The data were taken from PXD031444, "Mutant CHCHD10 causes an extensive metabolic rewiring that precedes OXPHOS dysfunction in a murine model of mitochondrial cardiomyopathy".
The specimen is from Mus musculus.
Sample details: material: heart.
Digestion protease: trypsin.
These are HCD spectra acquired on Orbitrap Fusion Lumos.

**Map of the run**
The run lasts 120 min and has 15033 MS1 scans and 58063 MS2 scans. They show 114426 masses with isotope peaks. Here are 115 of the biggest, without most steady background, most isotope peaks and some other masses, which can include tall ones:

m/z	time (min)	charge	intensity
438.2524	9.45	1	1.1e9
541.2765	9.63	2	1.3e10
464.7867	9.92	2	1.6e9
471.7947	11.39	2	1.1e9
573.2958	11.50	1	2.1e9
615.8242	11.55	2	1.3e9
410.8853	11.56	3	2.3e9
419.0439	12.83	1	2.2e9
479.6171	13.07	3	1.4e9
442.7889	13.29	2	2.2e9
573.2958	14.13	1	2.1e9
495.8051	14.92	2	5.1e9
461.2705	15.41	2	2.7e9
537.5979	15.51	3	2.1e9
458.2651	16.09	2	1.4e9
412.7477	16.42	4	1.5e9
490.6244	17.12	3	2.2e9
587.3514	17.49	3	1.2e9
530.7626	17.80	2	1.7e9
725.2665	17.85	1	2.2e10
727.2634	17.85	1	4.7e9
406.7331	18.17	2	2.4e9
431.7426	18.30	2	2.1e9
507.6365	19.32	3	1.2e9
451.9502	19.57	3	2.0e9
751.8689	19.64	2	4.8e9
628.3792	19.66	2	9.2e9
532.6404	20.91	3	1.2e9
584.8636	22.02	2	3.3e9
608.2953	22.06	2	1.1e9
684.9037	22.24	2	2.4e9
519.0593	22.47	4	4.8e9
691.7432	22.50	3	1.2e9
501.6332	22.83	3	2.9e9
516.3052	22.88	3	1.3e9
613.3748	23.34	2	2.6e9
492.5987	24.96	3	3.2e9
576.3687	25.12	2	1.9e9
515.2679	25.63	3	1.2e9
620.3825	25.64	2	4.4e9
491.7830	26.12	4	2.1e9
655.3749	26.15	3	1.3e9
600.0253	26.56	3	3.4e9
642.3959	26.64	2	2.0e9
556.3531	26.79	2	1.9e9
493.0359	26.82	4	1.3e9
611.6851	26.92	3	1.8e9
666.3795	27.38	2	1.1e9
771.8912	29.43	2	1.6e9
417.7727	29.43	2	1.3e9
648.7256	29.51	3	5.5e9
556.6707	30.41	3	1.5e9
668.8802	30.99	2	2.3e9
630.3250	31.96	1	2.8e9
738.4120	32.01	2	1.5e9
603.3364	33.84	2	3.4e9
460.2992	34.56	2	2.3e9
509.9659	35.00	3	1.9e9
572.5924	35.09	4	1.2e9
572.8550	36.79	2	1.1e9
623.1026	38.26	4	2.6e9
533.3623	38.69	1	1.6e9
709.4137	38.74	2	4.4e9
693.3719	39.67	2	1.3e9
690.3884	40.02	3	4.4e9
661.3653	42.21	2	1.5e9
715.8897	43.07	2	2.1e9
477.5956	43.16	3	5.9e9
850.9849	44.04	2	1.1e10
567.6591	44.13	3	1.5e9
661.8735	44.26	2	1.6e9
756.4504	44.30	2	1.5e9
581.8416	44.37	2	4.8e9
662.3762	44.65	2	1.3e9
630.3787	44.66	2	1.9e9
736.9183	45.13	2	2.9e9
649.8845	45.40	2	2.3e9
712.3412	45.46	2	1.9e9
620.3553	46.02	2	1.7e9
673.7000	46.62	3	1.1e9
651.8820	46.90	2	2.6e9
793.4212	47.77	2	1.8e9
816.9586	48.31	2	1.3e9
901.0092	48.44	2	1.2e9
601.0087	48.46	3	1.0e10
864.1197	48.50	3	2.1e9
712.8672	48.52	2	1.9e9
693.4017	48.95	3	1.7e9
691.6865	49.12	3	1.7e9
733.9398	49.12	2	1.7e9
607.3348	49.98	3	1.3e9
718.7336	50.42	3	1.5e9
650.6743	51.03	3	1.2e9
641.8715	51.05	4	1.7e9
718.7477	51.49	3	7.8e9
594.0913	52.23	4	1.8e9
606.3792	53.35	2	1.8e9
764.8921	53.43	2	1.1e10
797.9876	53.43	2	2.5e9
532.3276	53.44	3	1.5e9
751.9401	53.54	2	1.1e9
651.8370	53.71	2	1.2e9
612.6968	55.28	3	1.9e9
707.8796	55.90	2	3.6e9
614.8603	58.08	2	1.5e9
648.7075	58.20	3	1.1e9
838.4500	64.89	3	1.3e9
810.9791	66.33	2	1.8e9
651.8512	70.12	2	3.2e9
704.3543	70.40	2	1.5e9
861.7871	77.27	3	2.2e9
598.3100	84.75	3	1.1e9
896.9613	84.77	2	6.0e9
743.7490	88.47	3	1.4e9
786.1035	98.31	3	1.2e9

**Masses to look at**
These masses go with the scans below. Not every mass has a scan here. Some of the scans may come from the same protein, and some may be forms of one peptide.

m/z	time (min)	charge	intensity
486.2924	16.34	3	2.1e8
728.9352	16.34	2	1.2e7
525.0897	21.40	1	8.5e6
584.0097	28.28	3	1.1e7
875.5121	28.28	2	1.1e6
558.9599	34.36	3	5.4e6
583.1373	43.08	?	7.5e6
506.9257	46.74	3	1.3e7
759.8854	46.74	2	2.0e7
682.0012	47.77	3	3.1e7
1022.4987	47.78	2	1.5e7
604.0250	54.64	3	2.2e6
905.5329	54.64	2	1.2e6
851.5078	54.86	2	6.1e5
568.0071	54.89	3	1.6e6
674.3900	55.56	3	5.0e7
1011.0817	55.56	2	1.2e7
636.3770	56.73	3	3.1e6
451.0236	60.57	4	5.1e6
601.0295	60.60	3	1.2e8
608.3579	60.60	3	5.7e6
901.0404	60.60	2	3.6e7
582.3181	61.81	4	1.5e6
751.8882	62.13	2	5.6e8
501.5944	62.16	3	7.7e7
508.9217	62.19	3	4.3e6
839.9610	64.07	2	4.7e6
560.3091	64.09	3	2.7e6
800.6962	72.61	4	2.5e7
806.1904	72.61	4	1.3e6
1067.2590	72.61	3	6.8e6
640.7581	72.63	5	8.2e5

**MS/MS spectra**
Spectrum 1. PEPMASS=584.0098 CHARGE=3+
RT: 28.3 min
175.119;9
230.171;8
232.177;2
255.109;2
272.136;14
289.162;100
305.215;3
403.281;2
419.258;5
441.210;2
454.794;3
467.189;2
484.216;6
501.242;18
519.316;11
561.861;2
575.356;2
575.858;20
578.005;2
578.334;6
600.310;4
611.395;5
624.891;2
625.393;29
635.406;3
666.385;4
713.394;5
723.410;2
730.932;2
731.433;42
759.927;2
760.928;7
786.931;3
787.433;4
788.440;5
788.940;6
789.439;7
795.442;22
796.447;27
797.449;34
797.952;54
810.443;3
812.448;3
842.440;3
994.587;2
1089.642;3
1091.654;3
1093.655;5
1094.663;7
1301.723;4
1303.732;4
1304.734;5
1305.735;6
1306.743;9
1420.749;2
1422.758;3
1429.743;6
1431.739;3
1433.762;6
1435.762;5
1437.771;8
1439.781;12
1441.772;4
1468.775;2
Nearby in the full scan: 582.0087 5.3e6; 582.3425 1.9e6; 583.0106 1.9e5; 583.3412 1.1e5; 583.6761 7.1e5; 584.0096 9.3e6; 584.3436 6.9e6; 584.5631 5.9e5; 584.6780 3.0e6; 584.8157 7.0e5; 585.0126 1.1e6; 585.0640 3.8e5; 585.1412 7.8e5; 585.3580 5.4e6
Candidates: {"[TMTpro]-NGK[TMTpro]ELVPDNR": "99%"}
From: Myosin-binding protein C, cardiac-type (Mybpc3, O70468)
Interpreted peaks: y1 +R at 175.119; y2 +N at 289.162; y4 +PD at 501.242; y5 +V at 600.310; y6 +L at 713.394; y7 +E at 842.440; y9(2+) +GK[TMTpro] at 666.385; b1 +[TMTpro]-N at 419.258; b3(2+) +GK[TMTpro] at 454.794; b4(2+) +E at 519.316; b5(2+) +L at 575.858; b6(2+) +V at 625.393; b8(2+) +PD at 731.433; y2-NH3 at 272.136; y4-NH3 at 484.216; p-H2O(3+) at 578.005; p-NH3(3+) at 578.334; whole tag at 305.215

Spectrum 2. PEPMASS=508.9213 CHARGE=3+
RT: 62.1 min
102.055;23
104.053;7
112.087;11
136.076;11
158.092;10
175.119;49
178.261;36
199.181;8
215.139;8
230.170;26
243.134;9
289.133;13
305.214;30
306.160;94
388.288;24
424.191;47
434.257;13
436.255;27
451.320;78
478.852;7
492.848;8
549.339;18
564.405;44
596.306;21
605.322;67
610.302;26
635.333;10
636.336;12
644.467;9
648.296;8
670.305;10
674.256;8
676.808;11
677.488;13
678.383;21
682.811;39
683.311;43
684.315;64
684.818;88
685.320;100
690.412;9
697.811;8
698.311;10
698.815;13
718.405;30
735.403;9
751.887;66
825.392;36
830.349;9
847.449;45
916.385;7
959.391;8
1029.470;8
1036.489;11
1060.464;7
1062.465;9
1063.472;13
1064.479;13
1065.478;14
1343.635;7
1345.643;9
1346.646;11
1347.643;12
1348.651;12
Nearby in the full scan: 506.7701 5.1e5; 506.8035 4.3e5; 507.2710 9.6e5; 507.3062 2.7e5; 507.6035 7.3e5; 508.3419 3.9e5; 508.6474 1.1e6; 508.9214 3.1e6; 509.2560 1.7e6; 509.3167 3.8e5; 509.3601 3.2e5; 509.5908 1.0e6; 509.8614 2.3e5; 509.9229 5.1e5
Candidates: {"[TMTpro]-MIEGVAYEMR, carrying a sodium ion in place of a proton (+21.982 Da) at an undetermined site": "90%"}
From: Myosin-binding protein C, cardiac-type (Mybpc3, O70468)
Interpreted peaks: y1 +R at 175.119; y2 +M at 306.160; y7(2+) at 424.191; b1 +[TMTpro]-M at 436.255; b2 +I at 549.339; b3 +E at 678.383; b4 +G at 735.403; y1-NH3 at 158.092; y2-NH3 at 289.133; y5-NH3 at 674.256; y7-NH3 at 830.349; y8-NH3 at 959.391; imm(E) at 102.055; imm(M) at 104.053; imm(R-NH3) at 112.087; imm(Y) at 136.076; whole tag at 305.214

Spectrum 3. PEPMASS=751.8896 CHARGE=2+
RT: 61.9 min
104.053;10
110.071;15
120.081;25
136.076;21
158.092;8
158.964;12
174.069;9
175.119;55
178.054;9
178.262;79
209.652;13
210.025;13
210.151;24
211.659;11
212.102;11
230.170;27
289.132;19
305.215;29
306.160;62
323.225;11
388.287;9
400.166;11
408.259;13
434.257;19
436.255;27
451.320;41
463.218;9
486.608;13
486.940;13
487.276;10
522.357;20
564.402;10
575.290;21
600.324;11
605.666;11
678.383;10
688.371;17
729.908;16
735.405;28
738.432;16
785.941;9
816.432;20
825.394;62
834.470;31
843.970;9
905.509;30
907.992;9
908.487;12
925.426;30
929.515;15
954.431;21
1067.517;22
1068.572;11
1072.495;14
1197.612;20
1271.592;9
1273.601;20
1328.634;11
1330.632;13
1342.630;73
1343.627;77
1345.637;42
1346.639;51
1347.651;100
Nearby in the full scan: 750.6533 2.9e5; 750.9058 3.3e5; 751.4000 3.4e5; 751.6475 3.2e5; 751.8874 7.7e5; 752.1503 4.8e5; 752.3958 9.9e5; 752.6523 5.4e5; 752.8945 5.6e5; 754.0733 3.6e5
Against scan 2, this peptide measures about 21.98 Da lighter. The peaks in common include scan 2's b1, b3, b4, y1 and y2.
Candidates: {"[TMTpro]-MIEGVAYEMR": "99%"}
From: Myosin-binding protein C, cardiac-type (Mybpc3, O70468)
Interpreted peaks: y1 +R at 175.119; y2 +M at 306.160; y7 at 825.394; y8 +E at 954.431; y9 +I at 1067.517; b1 +[TMTpro]-M at 436.255; b3 +IE at 678.383; b4 +G at 735.405; b5 +V at 834.470; b6 +A at 905.509; b7 +Y at 1068.572; b8 +E at 1197.612; y1-NH3 at 158.092; y2-NH3 at 289.132; a1 at 408.259; internal VAYE at 463.218; imm(M) at 104.053; imm(Y) at 136.076; whole tag at 305.215

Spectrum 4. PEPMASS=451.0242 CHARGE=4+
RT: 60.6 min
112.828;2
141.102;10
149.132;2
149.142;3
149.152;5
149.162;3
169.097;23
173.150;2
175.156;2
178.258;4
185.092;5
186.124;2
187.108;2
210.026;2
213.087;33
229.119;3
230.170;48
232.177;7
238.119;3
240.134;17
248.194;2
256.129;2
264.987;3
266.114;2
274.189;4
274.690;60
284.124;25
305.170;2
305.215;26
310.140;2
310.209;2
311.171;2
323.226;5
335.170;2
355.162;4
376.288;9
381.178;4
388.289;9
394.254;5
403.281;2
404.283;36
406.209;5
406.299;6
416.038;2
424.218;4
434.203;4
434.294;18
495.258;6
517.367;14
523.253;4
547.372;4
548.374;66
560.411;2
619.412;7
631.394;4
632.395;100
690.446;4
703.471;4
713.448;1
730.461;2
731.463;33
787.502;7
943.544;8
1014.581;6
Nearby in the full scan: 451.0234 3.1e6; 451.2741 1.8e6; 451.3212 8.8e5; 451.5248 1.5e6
Candidates: {"[TMTpro]-VIDVPDAPAAPK[TMTpro]": "99%"}
From: Myosin-binding protein C, cardiac-type (Mybpc3, O70468)
Interpreted peaks: y2 +PK[TMTpro] at 548.374; y2(2+) at 274.690; y3 +A at 619.412; y3(2+) at 310.209; y4 +A at 690.446; y5 +P at 787.502; y5(2+) at 394.254; b1 +[TMTpro]-V at 404.283; b2 +I at 517.367; b3 +D at 632.395; b4 +V at 731.463; b6 +PD at 943.544; b7 +A at 1014.581; y1-NH3 at 434.294; b4-H2O at 713.448; a1 at 376.288; a4 at 703.471; internal AP-CO at 141.102; internal AP at 169.097; internal PD-CO at 185.092; internal PD at 213.087; internal ID at 229.119; internal APA at 240.134; internal PDA at 284.124; internal APAA at 311.171; internal DAPA at 355.162; internal PDAP at 381.178; internal PDAPAA at 523.253; whole tag at 305.215

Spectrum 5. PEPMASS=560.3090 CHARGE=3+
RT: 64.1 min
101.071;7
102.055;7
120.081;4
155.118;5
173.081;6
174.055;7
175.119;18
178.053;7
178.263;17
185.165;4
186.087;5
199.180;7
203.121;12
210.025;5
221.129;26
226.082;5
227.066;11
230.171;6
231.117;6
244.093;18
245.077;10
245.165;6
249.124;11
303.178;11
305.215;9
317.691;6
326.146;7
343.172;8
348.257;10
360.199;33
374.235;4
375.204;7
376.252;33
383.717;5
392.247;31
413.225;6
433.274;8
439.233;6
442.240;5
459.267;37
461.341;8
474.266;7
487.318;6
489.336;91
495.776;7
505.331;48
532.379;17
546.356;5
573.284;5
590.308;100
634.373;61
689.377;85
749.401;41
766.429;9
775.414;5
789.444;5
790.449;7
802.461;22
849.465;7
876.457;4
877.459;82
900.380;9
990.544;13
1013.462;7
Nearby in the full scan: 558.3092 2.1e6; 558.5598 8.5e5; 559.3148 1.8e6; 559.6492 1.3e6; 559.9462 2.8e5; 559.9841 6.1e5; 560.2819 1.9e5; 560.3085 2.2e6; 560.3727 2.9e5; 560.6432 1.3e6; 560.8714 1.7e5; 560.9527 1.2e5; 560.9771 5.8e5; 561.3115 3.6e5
Candidates: {"[TMTpro]-SLEDQLVMVGQR": "99%"}
From: Myosin-binding protein C, cardiac-type (Mybpc3, O70468)
Interpreted peaks: y1 +R at 175.119; y2 +Q at 303.178; y3 +G at 360.199; y4 +V at 459.267; y5 +M at 590.308; y6 +V at 689.377; y7 +L at 802.461; b1 +[TMTpro]-S at 392.247; b2 +L at 505.331; b3 +E at 634.373; b4 +D at 749.401; b5 +Q at 877.459; b6 +L at 990.544; y3-NH3 at 343.172; y4-NH3 at 442.240; y5-NH3 at 573.284; b2-H2O at 487.318; a5 at 849.465; internal GQ at 186.087; internal VM-CO at 203.121; internal ED-H2O at 227.066; internal VM at 231.117; internal DQ at 244.093; internal ED at 245.077; imm(Q) at 101.071; imm(E) at 102.055; whole tag at 305.215

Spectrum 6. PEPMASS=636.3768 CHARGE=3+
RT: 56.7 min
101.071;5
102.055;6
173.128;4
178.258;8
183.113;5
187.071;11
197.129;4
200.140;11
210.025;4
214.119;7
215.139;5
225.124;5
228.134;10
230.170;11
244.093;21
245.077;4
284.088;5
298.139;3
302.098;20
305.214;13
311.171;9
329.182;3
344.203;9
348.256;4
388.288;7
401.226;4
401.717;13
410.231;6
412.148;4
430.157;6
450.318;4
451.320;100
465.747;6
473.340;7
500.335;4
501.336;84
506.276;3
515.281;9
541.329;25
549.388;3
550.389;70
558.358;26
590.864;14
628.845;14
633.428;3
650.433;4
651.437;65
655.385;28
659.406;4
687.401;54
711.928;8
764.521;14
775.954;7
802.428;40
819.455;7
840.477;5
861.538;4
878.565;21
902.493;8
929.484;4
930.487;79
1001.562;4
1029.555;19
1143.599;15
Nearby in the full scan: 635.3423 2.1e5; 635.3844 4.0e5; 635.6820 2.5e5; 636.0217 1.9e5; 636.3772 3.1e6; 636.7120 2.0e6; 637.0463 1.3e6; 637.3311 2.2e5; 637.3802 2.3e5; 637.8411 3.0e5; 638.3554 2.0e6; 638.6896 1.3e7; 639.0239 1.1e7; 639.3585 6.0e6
Candidates: {"[TMTpro]-PVGEDQVNLTVK[TMTpro]": "99%"}
From: Myosin-binding protein C, cardiac-type (Mybpc3, O70468)
Interpreted peaks: y1 +K[TMTpro] at 451.320; y2 +V at 550.389; y3 +T at 651.437; y4 +L at 764.521; y5 +N at 878.565; b2 +[TMTpro]-PV at 501.336; b3 +G at 558.358; b4 +E at 687.401; b5 +D at 802.428; b6 +Q at 930.487; b7 +V at 1029.555; b8 +N at 1143.599; y3-H2O at 633.428; y5-NH3 at 861.538; a2 at 473.340; a4 at 659.406; a6 at 902.493; a7 at 1001.562; internal GE at 187.071; internal LT-H2O at 197.129; internal QV-CO at 200.140; internal VN at 214.119; internal LT at 215.139; internal QV at 228.134; internal DQ at 244.093; internal ED at 245.077; internal GED-H2O at 284.088; internal GED at 302.098; internal NLT-H2O at 311.171; internal NLT at 329.182; internal GEDQ at 430.157; imm(Q) at 101.071; imm(E) at 102.055; whole tag at 305.214

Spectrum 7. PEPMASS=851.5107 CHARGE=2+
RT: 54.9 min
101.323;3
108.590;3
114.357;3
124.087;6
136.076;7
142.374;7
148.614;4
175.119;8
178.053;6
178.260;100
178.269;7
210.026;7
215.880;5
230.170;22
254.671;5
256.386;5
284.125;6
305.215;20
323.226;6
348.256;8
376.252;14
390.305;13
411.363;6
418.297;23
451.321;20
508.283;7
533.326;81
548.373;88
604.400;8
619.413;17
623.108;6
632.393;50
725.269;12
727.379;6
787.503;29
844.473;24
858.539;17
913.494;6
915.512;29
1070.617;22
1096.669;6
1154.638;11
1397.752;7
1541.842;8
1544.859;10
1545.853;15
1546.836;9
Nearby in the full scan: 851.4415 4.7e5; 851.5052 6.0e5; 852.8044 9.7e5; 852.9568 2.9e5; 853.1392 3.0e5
Compared with scan 4, this peptide measures about 99.06 Da lighter. Recurring here: scan 4's y2, y3 and y5. Shifted by that mass: scan 4's b2 to 418.297 (b1 here), b3 to 533.326 (b2 here), b4 to 632.393 (b3 here), b6 to 844.473 (b5 here), b7 to 915.512 (b6 here).
Candidates: {"[TMTpro]-IDVPDAPAAPK[TMTpro]": "99%"}
From: Myosin-binding protein C, cardiac-type (Mybpc3, O70468)
Interpreted peaks: y1 +K[TMTpro] at 451.321; y2 +P at 548.373; y3 +A at 619.413; y5 +PA at 787.503; y6 +A at 858.539; y8 +PD at 1070.617; b1 +[TMTpro]-I at 418.297; b2 +D at 533.326; b3 +V at 632.393; b5 +PD at 844.473; b6 +A at 915.512; b9 +PAA at 1154.638; a1 at 390.305; a3 at 604.400; internal PDA at 284.125; whole tag at 305.215

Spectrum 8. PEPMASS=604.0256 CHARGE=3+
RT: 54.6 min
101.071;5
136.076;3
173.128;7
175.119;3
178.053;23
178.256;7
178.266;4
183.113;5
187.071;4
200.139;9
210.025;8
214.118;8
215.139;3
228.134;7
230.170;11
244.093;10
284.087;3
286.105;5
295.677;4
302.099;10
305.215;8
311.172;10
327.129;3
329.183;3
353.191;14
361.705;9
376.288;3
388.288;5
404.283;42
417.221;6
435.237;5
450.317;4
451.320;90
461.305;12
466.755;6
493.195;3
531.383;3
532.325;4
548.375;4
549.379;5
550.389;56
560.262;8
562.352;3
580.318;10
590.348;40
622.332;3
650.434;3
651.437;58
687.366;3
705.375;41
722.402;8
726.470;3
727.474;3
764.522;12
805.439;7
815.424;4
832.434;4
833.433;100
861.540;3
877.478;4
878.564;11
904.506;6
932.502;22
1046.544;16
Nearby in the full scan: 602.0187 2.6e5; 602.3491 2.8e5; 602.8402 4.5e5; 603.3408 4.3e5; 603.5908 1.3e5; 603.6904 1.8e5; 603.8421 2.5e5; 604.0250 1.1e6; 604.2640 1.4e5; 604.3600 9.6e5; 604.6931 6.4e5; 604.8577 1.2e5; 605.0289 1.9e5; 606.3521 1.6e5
Relative to scan 6, this peptide measures about 97.05 Da lighter. Recurring here: that scan's y1, y2, y3, y4 and y5. Shifted by that mass: scan 6's b2 to 404.283 (b1 here), b3 to 461.305 (b2 here), b4 to 590.348 (b3 here), b5 to 705.375 (b4 here), b6 to 833.433 (b5 here).
Candidates: {"[TMTpro]-VGEDQVNLTVK[TMTpro]": "99%"}
From: Myosin-binding protein C, cardiac-type (Mybpc3, O70468)
Interpreted peaks: y1 +K[TMTpro] at 451.320; y2 +V at 550.389; y3 +T at 651.437; y4 +L at 764.522; y5 +N at 878.564; b1 +[TMTpro]-V at 404.283; b2 +G at 461.305; b3 +E at 590.348; b4 +D at 705.375; b5 +Q at 833.433; b6 +V at 932.502; b7 +N at 1046.544; y5-NH3 at 861.540; b4-H2O at 687.366; b5-H2O at 815.424; a1 at 376.288; a3 at 562.352; a5 at 805.439; a6 at 904.506; internal GE at 187.071; internal QV-CO at 200.139; internal VN at 214.118; internal LT at 215.139; internal QV at 228.134; internal DQ at 244.093; internal GED-H2O at 284.087; internal GED at 302.099; internal NLT-H2O at 311.172; internal NLT at 329.183; imm(Q) at 101.071; whole tag at 305.215

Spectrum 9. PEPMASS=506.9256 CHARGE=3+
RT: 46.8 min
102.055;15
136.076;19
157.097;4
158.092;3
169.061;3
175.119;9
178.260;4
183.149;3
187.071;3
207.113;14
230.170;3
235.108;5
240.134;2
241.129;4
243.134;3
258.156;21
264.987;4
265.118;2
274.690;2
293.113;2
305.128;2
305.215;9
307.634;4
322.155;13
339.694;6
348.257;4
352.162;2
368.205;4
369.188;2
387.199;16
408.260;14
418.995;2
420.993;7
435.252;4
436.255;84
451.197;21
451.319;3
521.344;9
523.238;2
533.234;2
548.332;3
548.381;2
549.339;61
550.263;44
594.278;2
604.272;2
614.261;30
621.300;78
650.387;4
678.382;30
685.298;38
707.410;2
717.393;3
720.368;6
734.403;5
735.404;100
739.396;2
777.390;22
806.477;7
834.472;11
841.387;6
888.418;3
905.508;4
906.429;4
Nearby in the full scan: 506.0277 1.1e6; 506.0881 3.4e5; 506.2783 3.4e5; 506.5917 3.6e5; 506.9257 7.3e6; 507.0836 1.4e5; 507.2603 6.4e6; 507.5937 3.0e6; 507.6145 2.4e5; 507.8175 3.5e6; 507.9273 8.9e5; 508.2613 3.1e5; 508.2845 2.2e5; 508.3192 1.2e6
Against scan 3, this peptide measures about 15.99 Da heavier. The peaks in common include that scan's b1, b3, b4, b5, b6 and y1. Shifted by that mass: scan 3's y2 to 322.155, y7 to 841.387.
Candidates: {"[TMTpro]-MIEGVAYEM[Oxidation]R": "99%"}
From: Myosin-binding protein C, cardiac-type (Mybpc3, O70468)
Interpreted peaks: y1 +R at 175.119; y2 +M[Oxidation] at 322.155; y3 +E at 451.197; y4 +Y at 614.261; y4(2+) at 307.634; y5 +A at 685.298; y7 +GV at 841.387; b1 +[TMTpro]-M at 436.255; b2 +I at 549.339; b3 +E at 678.382; b4 +G at 735.404; b5 +V at 834.472; b6 +A at 905.508; y1-NH3 at 158.092; y2-CH4SO at 258.156; y2-NH3 at 305.128; y3-CH4SO at 387.199; y4-CH4SO at 550.263; y5-CH4SO at 621.300; y6-CH4SO at 720.368; y7-CH4SO at 777.390; y8-CH4SO at 906.429; b4-H2O at 717.393; a1 at 408.260; a2 at 521.344; a3 at 650.387; a4 at 707.410; a5 at 806.477; internal GV at 157.097; internal EG-H2O at 169.061; internal EG at 187.071; internal AY-CO at 207.113; internal AY at 235.108; internal IE at 243.134; internal YE-CO at 265.118; internal YE at 293.113; imm(E) at 102.055; imm(Y) at 136.076; whole tag at 305.215

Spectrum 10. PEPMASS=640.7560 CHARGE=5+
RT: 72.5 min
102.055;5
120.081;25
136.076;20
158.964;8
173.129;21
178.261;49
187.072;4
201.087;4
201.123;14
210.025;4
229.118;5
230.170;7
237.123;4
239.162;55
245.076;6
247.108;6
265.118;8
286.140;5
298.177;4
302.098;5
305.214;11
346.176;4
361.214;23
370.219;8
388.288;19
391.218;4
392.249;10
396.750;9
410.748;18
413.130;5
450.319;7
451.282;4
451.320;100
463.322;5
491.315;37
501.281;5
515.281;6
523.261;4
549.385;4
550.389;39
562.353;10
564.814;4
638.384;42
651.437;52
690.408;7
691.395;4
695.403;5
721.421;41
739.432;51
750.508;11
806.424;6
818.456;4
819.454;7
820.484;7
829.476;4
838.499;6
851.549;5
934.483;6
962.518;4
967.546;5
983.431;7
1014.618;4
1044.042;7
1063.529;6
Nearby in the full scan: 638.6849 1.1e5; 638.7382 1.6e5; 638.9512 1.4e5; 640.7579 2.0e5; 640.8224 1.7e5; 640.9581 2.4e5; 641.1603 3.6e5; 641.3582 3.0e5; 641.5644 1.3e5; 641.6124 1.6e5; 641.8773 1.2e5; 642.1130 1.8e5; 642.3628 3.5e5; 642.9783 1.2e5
Candidates: {"[TMTpro]-SVFTVEGAEK[TMTpro]EDEGVYTVTVK[TMTpro]": "99%"}
From: Myosin-binding protein C, cardiac-type (Mybpc3, O70468)
Interpreted peaks: y1 +K[TMTpro] at 451.320; y2 +V at 550.389; y3 +T at 651.437; y4 +V at 750.508; y5 +T at 851.549; y6 +Y at 1014.618; b1 +[TMTpro]-S at 392.249; b2 +V at 491.315; b3 +F at 638.384; b4 +T at 739.432; b5 +V at 838.499; b6 +E at 967.546; b14(2+) at 1044.042; b4-H2O at 721.421; b5-H2O at 820.484; a2 at 463.322; internal TV-CO at 173.129; internal EG at 187.072; internal AE at 201.087; internal TV at 201.123; internal VE at 229.118; internal YT-CO at 237.123; internal ED at 245.076; internal YT-H2O at 247.108; internal YT at 265.118; internal VEG at 286.140; internal DEG at 302.098; internal EK[TMTpro] at 562.353; internal GAEK[TMTpro] at 690.408; internal EK[TMTpro]E at 691.395; internal EK[TMTpro]ED at 806.424; imm(E) at 102.055; imm(F) at 120.081; imm(Y) at 136.076; whole tag at 305.214

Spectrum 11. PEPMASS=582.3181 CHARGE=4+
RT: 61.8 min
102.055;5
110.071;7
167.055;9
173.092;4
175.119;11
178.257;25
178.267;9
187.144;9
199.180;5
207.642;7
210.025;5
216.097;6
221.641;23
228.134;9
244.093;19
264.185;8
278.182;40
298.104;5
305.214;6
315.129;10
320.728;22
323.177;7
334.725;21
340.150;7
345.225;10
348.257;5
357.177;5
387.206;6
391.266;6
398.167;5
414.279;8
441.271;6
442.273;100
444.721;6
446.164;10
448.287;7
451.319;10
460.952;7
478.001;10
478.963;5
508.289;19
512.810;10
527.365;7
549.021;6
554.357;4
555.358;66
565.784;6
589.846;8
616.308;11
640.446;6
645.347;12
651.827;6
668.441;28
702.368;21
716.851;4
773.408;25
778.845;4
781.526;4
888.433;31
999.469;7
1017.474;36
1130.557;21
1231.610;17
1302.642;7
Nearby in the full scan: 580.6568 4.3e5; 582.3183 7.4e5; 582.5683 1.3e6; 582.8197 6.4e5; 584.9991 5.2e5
Candidates: {"[TMTpro]-HLIINEATLEDAGHYAVR": "99%"}
From: Myosin-binding protein C, cardiac-type (Mybpc3, O70468)
Interpreted peaks: y1 +R at 175.119; y3 +AV at 345.225; y4 +Y at 508.289; y5 +H at 645.347; y5(2+) at 323.177; y6 +G at 702.368; y7 +A at 773.408; y7(2+) at 387.206; y8 +D at 888.433; y8(2+) at 444.721; y9 +E at 1017.474; y10 +L at 1130.557; y10(2+) at 565.784; y11 +T at 1231.610; y11(2+) at 616.308; y12 +A at 1302.642; y12(2+) at 651.827; b1 +[TMTpro]-H at 442.273; b1(2+) at 221.641; b2 +L at 555.358; b2(2+) at 278.182; b3 +I at 668.441; b3(2+) at 334.725; b4 +I at 781.526; b4(2+) at 391.266; b5(2+) +N at 448.287; b6(2+) +E at 512.810; y9-H2O at 999.469; b8-H2O(2+) at 589.846; a1 at 414.279; a2 at 527.365; a3 at 640.446; internal AT at 173.092; internal NE-CO at 216.097; internal IN at 228.134; internal NE at 244.093; internal NEA at 315.129; internal INE at 357.177; imm(E) at 102.055; imm(H) at 110.071; whole tag at 305.214

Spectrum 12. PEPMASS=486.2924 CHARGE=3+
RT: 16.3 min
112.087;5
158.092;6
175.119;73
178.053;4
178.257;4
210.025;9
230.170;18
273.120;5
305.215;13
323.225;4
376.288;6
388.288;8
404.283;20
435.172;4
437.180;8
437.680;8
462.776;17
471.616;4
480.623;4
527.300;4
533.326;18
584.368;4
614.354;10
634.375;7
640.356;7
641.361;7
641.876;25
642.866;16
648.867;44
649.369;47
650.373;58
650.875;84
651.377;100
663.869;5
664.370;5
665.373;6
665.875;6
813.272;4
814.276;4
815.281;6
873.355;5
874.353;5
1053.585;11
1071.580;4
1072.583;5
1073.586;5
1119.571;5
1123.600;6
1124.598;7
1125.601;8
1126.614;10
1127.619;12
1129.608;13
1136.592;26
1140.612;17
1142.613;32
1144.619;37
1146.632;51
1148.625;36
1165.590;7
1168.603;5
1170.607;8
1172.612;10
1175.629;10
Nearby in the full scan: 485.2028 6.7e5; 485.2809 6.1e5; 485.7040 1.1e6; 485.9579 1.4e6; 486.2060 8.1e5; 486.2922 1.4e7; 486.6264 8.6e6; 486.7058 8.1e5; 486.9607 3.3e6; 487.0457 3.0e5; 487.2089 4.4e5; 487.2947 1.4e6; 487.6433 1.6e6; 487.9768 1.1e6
Candidates: {"[TMTpro]-VETTK[TMTpro]DR": "95%"}
From: Myosin-binding protein C, cardiac-type (Mybpc3, O70468) (or a close relative)
Interpreted peaks: y1 +R at 175.119; y5(2+) at 462.776; y6 +E at 1053.585; y6(2+) at 527.300; b1 +[TMTpro]-V at 404.283; b2 +E at 533.326; b3 +T at 634.375; b5(2+) +TK[TMTpro] at 584.368; b6(2+) +D at 641.876; y1-NH3 at 158.092; y2-NH3 at 273.120; a1 at 376.288; imm(R-NH3) at 112.087; whole tag at 305.215

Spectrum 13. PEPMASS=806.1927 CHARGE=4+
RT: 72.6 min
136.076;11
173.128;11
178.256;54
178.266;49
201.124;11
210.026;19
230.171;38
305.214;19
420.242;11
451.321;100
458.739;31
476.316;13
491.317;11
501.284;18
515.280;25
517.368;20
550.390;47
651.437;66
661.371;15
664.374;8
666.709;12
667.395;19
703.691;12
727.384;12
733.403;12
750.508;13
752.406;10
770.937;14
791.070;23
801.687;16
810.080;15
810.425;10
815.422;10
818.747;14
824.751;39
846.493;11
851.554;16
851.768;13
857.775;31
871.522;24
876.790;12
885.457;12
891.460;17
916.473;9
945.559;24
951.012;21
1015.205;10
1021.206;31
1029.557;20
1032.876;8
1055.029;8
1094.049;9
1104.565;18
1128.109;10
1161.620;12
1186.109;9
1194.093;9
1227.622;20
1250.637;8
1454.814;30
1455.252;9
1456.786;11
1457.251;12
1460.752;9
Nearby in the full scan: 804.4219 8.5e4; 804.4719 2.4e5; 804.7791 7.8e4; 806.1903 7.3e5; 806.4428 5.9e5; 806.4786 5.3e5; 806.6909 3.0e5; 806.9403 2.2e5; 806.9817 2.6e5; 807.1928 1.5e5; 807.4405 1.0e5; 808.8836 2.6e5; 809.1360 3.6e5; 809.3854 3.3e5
Compared with scan 10, the neutral mass is about 22.00 Da heavier. Recurring here: scan 10's b2, y1, y2, y3, y4 and y5. Shifted by that mass, divided by the ion's charge: that scan's b14(2+) to 1055.029.
Candidates: {"[TMTpro]-SVFTVEGAEK[TMTpro]EDEGVYTVTVK[TMTpro] + a sodium ion in place of a proton (+21.982 Da) (site open)": "90%"}
From: Myosin-binding protein C, cardiac-type (Mybpc3, O70468)
Interpreted peaks: y1 +K[TMTpro] at 451.321; y2 +V at 550.390; y3 +T at 651.437; y4 +V at 750.508; y5 +T at 851.554; y9(2+) at 661.371; y12(3+) +K[TMTpro]ED at 666.709; y14(3+) +AE at 733.403; y15(2+) +G at 1128.109; y15(3+) at 752.406; b2 +[TMTpro]-SV at 491.317; b12(2+) at 951.012; b14(2+) +E[Cation:Na]G at 1055.029; b15(2+) +V at 1104.565; b16(2+) +Y at 1186.109; b17-H2O(2+) at 1227.622; p-H2O(4+) at 801.687; imm(Y) at 136.076; whole tag at 305.214

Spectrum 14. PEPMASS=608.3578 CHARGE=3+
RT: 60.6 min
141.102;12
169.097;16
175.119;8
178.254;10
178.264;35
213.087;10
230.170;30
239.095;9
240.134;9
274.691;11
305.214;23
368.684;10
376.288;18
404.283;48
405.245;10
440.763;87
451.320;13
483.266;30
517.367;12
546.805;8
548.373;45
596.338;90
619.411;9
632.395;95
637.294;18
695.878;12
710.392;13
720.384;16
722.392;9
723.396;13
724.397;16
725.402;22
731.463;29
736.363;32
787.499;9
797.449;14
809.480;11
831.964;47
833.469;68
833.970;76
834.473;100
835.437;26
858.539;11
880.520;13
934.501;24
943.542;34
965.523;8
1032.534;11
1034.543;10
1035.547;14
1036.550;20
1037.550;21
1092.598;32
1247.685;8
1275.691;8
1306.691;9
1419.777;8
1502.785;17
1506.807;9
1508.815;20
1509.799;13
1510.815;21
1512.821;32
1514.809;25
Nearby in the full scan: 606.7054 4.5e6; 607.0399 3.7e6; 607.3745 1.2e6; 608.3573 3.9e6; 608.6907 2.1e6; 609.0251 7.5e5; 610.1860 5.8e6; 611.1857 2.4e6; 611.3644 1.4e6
Candidates: not identified

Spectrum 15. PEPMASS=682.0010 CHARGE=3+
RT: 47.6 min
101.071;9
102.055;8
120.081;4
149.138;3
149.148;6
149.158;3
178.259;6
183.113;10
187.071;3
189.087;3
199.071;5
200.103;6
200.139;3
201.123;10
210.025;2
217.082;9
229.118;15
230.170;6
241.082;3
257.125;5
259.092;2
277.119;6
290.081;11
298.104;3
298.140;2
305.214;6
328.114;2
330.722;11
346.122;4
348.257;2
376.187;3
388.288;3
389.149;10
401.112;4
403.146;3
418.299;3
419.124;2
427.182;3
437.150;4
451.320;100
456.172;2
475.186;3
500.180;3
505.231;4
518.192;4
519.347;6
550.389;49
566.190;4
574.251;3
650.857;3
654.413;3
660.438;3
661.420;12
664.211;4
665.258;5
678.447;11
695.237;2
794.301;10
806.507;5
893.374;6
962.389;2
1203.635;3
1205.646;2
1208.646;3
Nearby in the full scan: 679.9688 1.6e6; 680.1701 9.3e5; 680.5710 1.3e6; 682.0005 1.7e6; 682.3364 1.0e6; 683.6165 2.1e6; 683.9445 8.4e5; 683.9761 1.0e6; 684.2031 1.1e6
Candidates: {"VEFEC[Carbamidomethyl]EVSEEGAQVK[TMTpro]": "99%"}
From: Myosin-binding protein C, cardiac-type (Mybpc3, O70468)
Interpreted peaks: y1 +K[TMTpro] at 451.320; y2 +V at 550.389; y3 +Q at 678.447; y5 +GA at 806.507; b2 +VE at 229.118; b3 +F at 376.187; b4 +E at 505.231; b5 +C[Carbamidomethyl] at 665.258; b6 +E at 794.301; b7 +V at 893.374; y3-H2O at 660.438; y3-NH3 at 661.420; b8-H2O at 962.389; a2 at 201.123; internal EG at 187.071; internal SE-CO at 189.087; internal SE-H2O at 199.071; internal AQ at 200.103; internal SE at 217.082; internal EE-H2O at 241.082; internal GAQ at 257.125; internal EE at 259.092; internal EF at 277.119; internal EC[Carbamidomethyl] at 290.081; internal SEE-H2O at 328.114; internal SEE at 346.122; internal C[Carbamidomethyl]EV at 389.149; internal EC[Carbamidomethyl]E-H2O at 401.112; internal SEEG at 403.146; internal EC[Carbamidomethyl]E at 419.124; internal FEC[Carbamidomethyl] at 437.150; internal EC[Carbamidomethyl]EV at 518.192; internal EFEC[Carbamidomethyl] at 566.190; imm(Q) at 101.071; imm(E) at 102.055; imm(F) at 120.081; whole tag at 305.214

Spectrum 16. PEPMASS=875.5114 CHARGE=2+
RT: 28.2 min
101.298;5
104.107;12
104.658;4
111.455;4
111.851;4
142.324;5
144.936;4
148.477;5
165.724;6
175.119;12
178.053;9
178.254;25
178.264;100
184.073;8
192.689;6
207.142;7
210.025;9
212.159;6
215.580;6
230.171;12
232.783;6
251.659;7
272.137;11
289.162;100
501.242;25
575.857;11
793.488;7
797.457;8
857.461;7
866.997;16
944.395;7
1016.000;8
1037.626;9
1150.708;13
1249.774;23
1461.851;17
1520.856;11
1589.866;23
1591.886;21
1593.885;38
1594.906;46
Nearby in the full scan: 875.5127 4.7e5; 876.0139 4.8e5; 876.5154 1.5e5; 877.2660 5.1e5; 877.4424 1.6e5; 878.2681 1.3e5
Same neutral mass as scan 1, at another charge and at about the same time. Shared peaks include scan 1's b5(2+), y1, y2 and y4.
Candidates: {"[TMTpro]-NGK[TMTpro]ELVPDNR": "99%"}
From: Myosin-binding protein C, cardiac-type (Mybpc3, O70468)
Interpreted peaks: y1 +R at 175.119; y2 +N at 289.162; y4 +PD at 501.242; b4 at 1037.626; b5 +L at 1150.708; b5(2+) at 575.857; b6 +V at 1249.774; b8 +PD at 1461.851; y2-NH3 at 272.137; p-NH3(2+) at 866.997

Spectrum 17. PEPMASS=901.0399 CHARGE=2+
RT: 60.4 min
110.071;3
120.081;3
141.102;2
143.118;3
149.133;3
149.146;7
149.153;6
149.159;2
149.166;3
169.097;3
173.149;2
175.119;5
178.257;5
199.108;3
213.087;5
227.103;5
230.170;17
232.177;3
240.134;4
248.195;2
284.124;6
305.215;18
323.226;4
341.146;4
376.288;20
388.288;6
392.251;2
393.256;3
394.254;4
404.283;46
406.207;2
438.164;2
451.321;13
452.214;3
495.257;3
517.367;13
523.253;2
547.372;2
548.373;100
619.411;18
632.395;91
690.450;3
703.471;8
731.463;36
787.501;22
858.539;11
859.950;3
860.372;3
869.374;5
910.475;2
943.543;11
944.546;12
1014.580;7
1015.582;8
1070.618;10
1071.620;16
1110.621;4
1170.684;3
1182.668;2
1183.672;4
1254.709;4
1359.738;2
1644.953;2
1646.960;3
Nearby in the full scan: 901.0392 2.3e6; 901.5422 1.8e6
The same neutral mass as scan 4, at another charge and at about the same time. Shared peaks include that scan's b3, b4, b6, b7, y2, y3, y4 and y5.
Candidates: {"[TMTpro]-VIDVPDAPAAPK[TMTpro]": "99%"}
From: Myosin-binding protein C, cardiac-type (Mybpc3, O70468)
Interpreted peaks: y1 +K[TMTpro] at 451.321; y2 +P at 548.373; y3 +A at 619.411; y4 +A at 690.450; y5 +P at 787.501; y6 +A at 858.539; y8 +PD at 1070.618; b1 +[TMTpro]-V at 404.283; b2 +I at 517.367; b3 +D at 632.395; b4 +V at 731.463; b6 +PD at 943.543; b7 +A at 1014.580; b9 +PA at 1182.668; a1 at 376.288; a4 at 703.471; internal AP-CO at 141.102; internal AP at 169.097; internal PD at 213.087; internal APA at 240.134; internal PDA at 284.124; internal PDAPA at 452.214; internal PDAPAA at 523.253; whole tag at 305.215; b6 isotope at 944.546; b7 isotope at 1015.582

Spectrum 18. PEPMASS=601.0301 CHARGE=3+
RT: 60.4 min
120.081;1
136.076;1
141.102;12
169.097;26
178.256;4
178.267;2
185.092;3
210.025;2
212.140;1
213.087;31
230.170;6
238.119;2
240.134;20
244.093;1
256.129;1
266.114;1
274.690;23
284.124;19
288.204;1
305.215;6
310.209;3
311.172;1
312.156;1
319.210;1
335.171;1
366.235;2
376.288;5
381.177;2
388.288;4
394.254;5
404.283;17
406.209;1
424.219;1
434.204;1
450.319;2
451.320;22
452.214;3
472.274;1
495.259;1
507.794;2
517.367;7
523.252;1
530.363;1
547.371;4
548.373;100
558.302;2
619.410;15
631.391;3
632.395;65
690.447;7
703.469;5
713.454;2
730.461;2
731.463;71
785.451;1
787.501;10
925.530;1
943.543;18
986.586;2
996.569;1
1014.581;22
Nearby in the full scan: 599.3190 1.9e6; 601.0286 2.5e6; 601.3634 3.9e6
Same neutral mass as scan 4, in a different charge state and at about the same time. The peaks in common include scan 4's b7, y2, y2(2+), y3, y3(2+), y4, y5 and y5(2+).
Candidates: {"[TMTpro]-VIDVPDAPAAPK[TMTpro]": "99%"}
From: Myosin-binding protein C, cardiac-type (Mybpc3, O70468)
Interpreted peaks: y1 +K[TMTpro] at 451.320; y2 +P at 548.373; y2(2+) at 274.690; y3 +A at 619.410; y3(2+) at 310.209; y4 +A at 690.447; y5 +P at 787.501; y5(2+) at 394.254; b1 +[TMTpro]-V at 404.283; b2 +I at 517.367; b3 +D at 632.395; b4 +V at 731.463; b6 +PD at 943.543; b7 +A at 1014.581; y2-H2O at 530.363; b4-H2O at 713.454; b6-H2O at 925.530; b7-H2O at 996.569; a1 at 376.288; a4 at 703.469; a7 at 986.586; internal AP-CO at 141.102; internal AP at 169.097; internal PD-CO at 185.092; internal PD at 213.087; internal APA at 240.134; internal PDA at 284.124; internal APAA at 311.172; internal DVP at 312.156; internal PDAP at 381.177; internal PDAPA at 452.214; internal PDAPAA at 523.252; whole tag at 305.215

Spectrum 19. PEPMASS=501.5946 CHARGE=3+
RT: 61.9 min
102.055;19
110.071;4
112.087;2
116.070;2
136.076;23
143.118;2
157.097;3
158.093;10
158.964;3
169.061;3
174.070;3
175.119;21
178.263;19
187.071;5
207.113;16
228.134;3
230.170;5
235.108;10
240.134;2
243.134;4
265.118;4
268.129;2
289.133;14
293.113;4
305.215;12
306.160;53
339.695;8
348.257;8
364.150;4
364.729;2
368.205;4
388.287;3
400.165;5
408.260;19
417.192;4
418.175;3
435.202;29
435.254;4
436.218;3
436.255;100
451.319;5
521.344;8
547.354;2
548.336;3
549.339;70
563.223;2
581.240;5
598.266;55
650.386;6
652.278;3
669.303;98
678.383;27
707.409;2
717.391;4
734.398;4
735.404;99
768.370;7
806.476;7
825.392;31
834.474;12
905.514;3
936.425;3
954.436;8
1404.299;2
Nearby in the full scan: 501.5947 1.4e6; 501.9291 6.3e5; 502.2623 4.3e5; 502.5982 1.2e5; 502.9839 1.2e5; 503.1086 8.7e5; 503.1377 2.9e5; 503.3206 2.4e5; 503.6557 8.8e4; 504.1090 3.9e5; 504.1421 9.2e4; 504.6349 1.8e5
The same neutral mass as scan 3, in a different charge state and at about the same time. Recurring here: scan 3's b3, b4, b5, b6, y1, y2, y7 and y8.
Candidates: {"[TMTpro]-MIEGVAYEMR": "99%"}
From: Myosin-binding protein C, cardiac-type (Mybpc3, O70468)
Interpreted peaks: y1 +R at 175.119; y2 +M at 306.160; y3 +E at 435.202; y4 +Y at 598.266; y5 +A at 669.303; y6 +V at 768.370; y7 +G at 825.392; y8 +E at 954.436; b1 +[TMTpro]-M at 436.255; b2 +I at 549.339; b3 +E at 678.383; b4 +G at 735.404; b5 +V at 834.474; b6 +A at 905.514; y1-NH3 at 158.093; y2-NH3 at 289.133; y3-H2O at 417.192; y3-NH3 at 418.175; y4-NH3 at 581.240; y5-NH3 at 652.278; y8-H2O at 936.425; b4-H2O at 717.391; a1 at 408.260; a2 at 521.344; a3 at 650.386; a4 at 707.409; a5 at 806.476; internal GV at 157.097; internal EG-H2O at 169.061; internal EG at 187.071; internal AY-CO at 207.113; internal GVA at 228.134; internal AY at 235.108; internal IE at 243.134; internal YE-CO at 265.118; internal YE at 293.113; internal AYE at 364.150; imm(E) at 102.055; imm(R-NH3) at 112.087; imm(Y) at 136.076; whole tag at 305.215

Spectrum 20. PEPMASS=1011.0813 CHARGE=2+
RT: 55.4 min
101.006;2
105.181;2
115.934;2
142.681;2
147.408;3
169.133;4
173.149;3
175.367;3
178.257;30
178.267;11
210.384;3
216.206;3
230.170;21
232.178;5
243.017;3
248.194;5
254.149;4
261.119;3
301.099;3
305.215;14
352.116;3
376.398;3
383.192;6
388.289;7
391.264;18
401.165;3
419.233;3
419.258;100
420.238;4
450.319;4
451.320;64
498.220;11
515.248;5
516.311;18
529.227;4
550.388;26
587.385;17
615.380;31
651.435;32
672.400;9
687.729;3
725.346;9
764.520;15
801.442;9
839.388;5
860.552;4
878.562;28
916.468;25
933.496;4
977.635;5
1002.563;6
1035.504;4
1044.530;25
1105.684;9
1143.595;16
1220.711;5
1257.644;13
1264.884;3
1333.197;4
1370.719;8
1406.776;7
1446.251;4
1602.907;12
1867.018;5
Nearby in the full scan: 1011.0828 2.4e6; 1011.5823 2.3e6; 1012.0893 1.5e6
Against scan 6, this peptide measures about 114.04 Da heavier. Shared peaks include that scan's y1, y2, y3, y4 and y5. Shifted by that mass: scan 6's b2 to 615.380 (b3 here), b3 to 672.400 (b4 here), b4 to 801.442 (b5 here), b5 to 916.468 (b6 here), b6 to 1044.530 (b7 here).
Candidates: {"[TMTpro]-NPVGEDQVNLTVK[TMTpro]": "99%"}
From: Myosin-binding protein C, cardiac-type (Mybpc3, O70468)
Interpreted peaks: y1 +K[TMTpro] at 451.320; y2 +V at 550.388; y3 +T at 651.435; y4 +L at 764.520; y5 +N at 878.562; y6 +V at 977.635; y7 +Q at 1105.684; y8 +D at 1220.711; y10 +GE at 1406.776; y12 +PV at 1602.907; b1 +[TMTpro]-N at 419.258; b2 +P at 516.311; b3 +V at 615.380; b4 +G at 672.400; b5 +E at 801.442; b6 +D at 916.468; b7 +Q at 1044.530; b8 +V at 1143.595; b9 +N at 1257.644; b10 +L at 1370.719; y5-H2O at 860.552; a1 at 391.264; a3 at 587.385; p-NH3(2+) at 1002.563; internal PVG at 254.149; internal PVGE at 383.192; internal VGED at 401.165; internal PVGED at 498.220; whole tag at 305.215

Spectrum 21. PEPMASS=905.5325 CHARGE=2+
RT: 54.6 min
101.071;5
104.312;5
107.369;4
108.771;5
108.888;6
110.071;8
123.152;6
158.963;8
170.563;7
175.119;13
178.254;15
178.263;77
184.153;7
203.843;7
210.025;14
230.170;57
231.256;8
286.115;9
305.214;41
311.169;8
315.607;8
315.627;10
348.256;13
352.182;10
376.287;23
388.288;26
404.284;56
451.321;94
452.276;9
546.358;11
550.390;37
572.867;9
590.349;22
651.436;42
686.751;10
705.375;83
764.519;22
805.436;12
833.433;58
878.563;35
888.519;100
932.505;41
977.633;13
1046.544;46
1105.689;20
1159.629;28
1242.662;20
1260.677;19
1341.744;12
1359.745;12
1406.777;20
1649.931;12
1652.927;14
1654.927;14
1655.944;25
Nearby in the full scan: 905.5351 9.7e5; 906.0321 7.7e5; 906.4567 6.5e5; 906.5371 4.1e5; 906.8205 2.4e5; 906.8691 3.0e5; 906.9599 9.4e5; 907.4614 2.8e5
The same neutral mass as scan 8, in a different charge state and at about the same time. Recurring here: that scan's b5, b6, b7, y1, y2, y3, y4 and y5.
Candidates: {"[TMTpro]-VGEDQVNLTVK[TMTpro]": "99%"}
From: Myosin-binding protein C, cardiac-type (Mybpc3, O70468)
Interpreted peaks: y1 +K[TMTpro] at 451.321; y2 +V at 550.390; y3 +T at 651.436; y4 +L at 764.519; y5 +N at 878.563; y6 +V at 977.633; y7 +Q at 1105.689; y10 +GED at 1406.777; b1 +[TMTpro]-V at 404.284; b3 +GE at 590.349; b4 +D at 705.375; b5 +Q at 833.433; b6 +V at 932.505; b7 +N at 1046.544; b8 +L at 1159.629; b9 +T at 1260.677; b10 +V at 1359.745; b9-H2O at 1242.662; b10-H2O at 1341.744; a1 at 376.287; a5 at 805.436; imm(Q) at 101.071; whole tag at 305.214

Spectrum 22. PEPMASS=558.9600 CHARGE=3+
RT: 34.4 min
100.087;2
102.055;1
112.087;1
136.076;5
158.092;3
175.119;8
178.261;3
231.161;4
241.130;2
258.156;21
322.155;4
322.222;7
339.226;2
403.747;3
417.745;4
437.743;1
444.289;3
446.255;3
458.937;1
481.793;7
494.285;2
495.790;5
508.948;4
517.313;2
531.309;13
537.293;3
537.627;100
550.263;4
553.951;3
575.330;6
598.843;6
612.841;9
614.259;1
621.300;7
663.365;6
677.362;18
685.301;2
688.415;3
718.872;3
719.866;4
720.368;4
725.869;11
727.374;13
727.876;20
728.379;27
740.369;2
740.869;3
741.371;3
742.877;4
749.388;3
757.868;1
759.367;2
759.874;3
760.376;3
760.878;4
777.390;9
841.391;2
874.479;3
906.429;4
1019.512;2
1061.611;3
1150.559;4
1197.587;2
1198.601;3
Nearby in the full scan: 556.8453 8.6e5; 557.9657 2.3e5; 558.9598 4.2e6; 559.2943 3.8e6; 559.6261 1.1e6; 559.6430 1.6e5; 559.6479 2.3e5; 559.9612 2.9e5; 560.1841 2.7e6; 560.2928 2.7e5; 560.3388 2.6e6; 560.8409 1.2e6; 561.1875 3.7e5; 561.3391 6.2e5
Compared with scan 9, this peptide measures about 156.10 Da heavier. The peaks in common include that scan's y1, y2, y4, y5 and y7. Shifted by that mass: scan 9's b6 to 1061.611 (b7 here).
Candidates: {"[TMTpro]-RMIEGVAYEM[Oxidation]R": "99%"}
From: Myosin-binding protein C, cardiac-type (Mybpc3, O70468)
Interpreted peaks: y1 +R at 175.119; y2 +M[Oxidation] at 322.155; y4 +YE at 614.259; y5 +A at 685.301; y7 +GV at 841.391; b1(2+) +[TMTpro]-R at 231.161; b4(2+) +MIE at 417.745; b5(2+) +G at 446.255; b6(2+) +V at 495.790; b7 +A at 1061.611; b7(2+) at 531.309; b8(2+) +Y at 612.841; b9(2+) +E at 677.362; y1-NH3 at 158.092; y2-CH4SO at 258.156; y4-CH4SO at 550.263; y5-CH4SO at 621.300; y6-CH4SO at 720.368; y7-CH4SO at 777.390; y8-CH4SO at 906.429; y9-CH4SO at 1019.512; y10-CH4SO at 1150.559; b2-NH3 at 575.330; b3-NH3 at 688.415; b5-NH3 at 874.479; b5-NH3(2+) at 437.743; p-CH4SO(3+) at 537.627; imm(E) at 102.055; imm(R-NH3) at 112.087; imm(Y) at 136.076

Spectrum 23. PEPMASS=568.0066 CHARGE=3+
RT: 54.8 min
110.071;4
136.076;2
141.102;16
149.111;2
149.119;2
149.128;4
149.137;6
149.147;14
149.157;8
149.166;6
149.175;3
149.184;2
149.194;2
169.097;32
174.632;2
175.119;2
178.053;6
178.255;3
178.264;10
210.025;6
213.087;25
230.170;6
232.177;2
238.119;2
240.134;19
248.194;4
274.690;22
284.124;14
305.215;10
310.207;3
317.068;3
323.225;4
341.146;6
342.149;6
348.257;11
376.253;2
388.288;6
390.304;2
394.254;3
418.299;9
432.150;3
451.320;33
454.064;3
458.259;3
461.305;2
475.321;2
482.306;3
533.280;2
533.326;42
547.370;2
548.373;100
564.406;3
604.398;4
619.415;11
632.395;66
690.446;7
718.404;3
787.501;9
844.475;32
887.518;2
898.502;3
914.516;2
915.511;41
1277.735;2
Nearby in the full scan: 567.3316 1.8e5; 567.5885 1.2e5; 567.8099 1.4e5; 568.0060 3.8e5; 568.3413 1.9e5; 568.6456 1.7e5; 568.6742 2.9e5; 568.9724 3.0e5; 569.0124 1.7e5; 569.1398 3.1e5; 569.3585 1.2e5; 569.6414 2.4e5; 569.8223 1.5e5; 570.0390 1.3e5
Same neutral mass as scan 7, in a different charge state and at about the same time. The peaks in common include that scan's b2, b3, b5, b6, y1, y2, y3 and y5.
Candidates: {"[TMTpro]-IDVPDAPAAPK[TMTpro]": "99%"}
From: Myosin-binding protein C, cardiac-type (Mybpc3, O70468)
Interpreted peaks: y1 +K[TMTpro] at 451.320; y2 +P at 548.373; y2(2+) at 274.690; y3 +A at 619.415; y3(2+) at 310.207; y4 +A at 690.446; y5 +P at 787.501; y5(2+) at 394.254; b1 +[TMTpro]-I at 418.299; b2 +D at 533.326; b3 +V at 632.395; b5 +PD at 844.475; b6 +A at 915.511; a1 at 390.304; a3 at 604.398; a6 at 887.518; internal AP-CO at 141.102; internal AP at 169.097; internal PD at 213.087; internal APA at 240.134; internal PDA at 284.124; whole tag at 305.215

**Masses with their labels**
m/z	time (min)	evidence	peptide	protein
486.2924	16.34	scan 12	[TMTpro]-VETTK[TMTpro]DR	Mybpc3 (or a close relative)
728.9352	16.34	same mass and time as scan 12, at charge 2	[TMTpro]-VETTK[TMTpro]DR	Mybpc3 (or a close relative)
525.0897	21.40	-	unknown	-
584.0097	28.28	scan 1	[TMTpro]-NGK[TMTpro]ELVPDNR	Mybpc3
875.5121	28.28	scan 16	[TMTpro]-NGK[TMTpro]ELVPDNR	Mybpc3
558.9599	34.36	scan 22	[TMTpro]-RMIEGVAYEM[Oxidation]R	Mybpc3
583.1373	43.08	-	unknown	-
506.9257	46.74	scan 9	[TMTpro]-MIEGVAYEM[Oxidation]R	Mybpc3
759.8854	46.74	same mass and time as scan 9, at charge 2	[TMTpro]-MIEGVAYEM[Oxidation]R	Mybpc3
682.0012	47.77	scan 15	VEFEC[Carbamidomethyl]EVSEEGAQVK[TMTpro]	Mybpc3
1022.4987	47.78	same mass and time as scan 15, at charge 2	VEFEC[Carbamidomethyl]EVSEEGAQVK[TMTpro]	Mybpc3
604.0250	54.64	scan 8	[TMTpro]-VGEDQVNLTVK[TMTpro]	Mybpc3
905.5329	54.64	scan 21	[TMTpro]-VGEDQVNLTVK[TMTpro]	Mybpc3
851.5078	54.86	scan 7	[TMTpro]-IDVPDAPAAPK[TMTpro]	Mybpc3
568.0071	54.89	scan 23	[TMTpro]-IDVPDAPAAPK[TMTpro]	Mybpc3
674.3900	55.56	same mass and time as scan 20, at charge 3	[TMTpro]-NPVGEDQVNLTVK[TMTpro]	Mybpc3
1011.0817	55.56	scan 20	[TMTpro]-NPVGEDQVNLTVK[TMTpro]	Mybpc3
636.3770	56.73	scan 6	[TMTpro]-PVGEDQVNLTVK[TMTpro]	Mybpc3
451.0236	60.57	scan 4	[TMTpro]-VIDVPDAPAAPK[TMTpro]	Mybpc3
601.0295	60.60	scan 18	[TMTpro]-VIDVPDAPAAPK[TMTpro]	Mybpc3
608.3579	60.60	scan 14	unknown	-
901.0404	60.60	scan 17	[TMTpro]-VIDVPDAPAAPK[TMTpro]	Mybpc3
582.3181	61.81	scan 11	[TMTpro]-HLIINEATLEDAGHYAVR	Mybpc3
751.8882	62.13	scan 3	[TMTpro]-MIEGVAYEMR	Mybpc3
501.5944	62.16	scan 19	[TMTpro]-MIEGVAYEMR	Mybpc3
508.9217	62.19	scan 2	[TMTpro]-MIEGVAYEMR plus a sodium ion in place of a proton (+21.982 Da), site not determined	Mybpc3
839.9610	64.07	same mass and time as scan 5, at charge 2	[TMTpro]-SLEDQLVMVGQR	Mybpc3
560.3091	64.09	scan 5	[TMTpro]-SLEDQLVMVGQR	Mybpc3
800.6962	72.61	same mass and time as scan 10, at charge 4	[TMTpro]-SVFTVEGAEK[TMTpro]EDEGVYTVTVK[TMTpro]	Mybpc3
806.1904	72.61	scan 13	[TMTpro]-SVFTVEGAEK[TMTpro]EDEGVYTVTVK[TMTpro] + a sodium ion in place of a proton (+21.982 Da) (site open)	Mybpc3
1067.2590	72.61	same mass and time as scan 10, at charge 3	[TMTpro]-SVFTVEGAEK[TMTpro]EDEGVYTVTVK[TMTpro]	Mybpc3
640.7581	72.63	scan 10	[TMTpro]-SVFTVEGAEK[TMTpro]EDEGVYTVTVK[TMTpro]	Mybpc3

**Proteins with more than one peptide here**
- Scans 1, 2, 3, 4, 5, 6, 7, 8, 9, 10, 11, 12, 13, 15, 16, 17, 18, 19, 20, 21, 22 and 23: 13 peptides of Myosin-binding protein C, cardiac-type (Mybpc3, O70468). These scans cover residues 455-481, 507-524, 576-585, 723-775 and 831-841 of its 1270 residues. 1 of the peptides could also come from a close relative.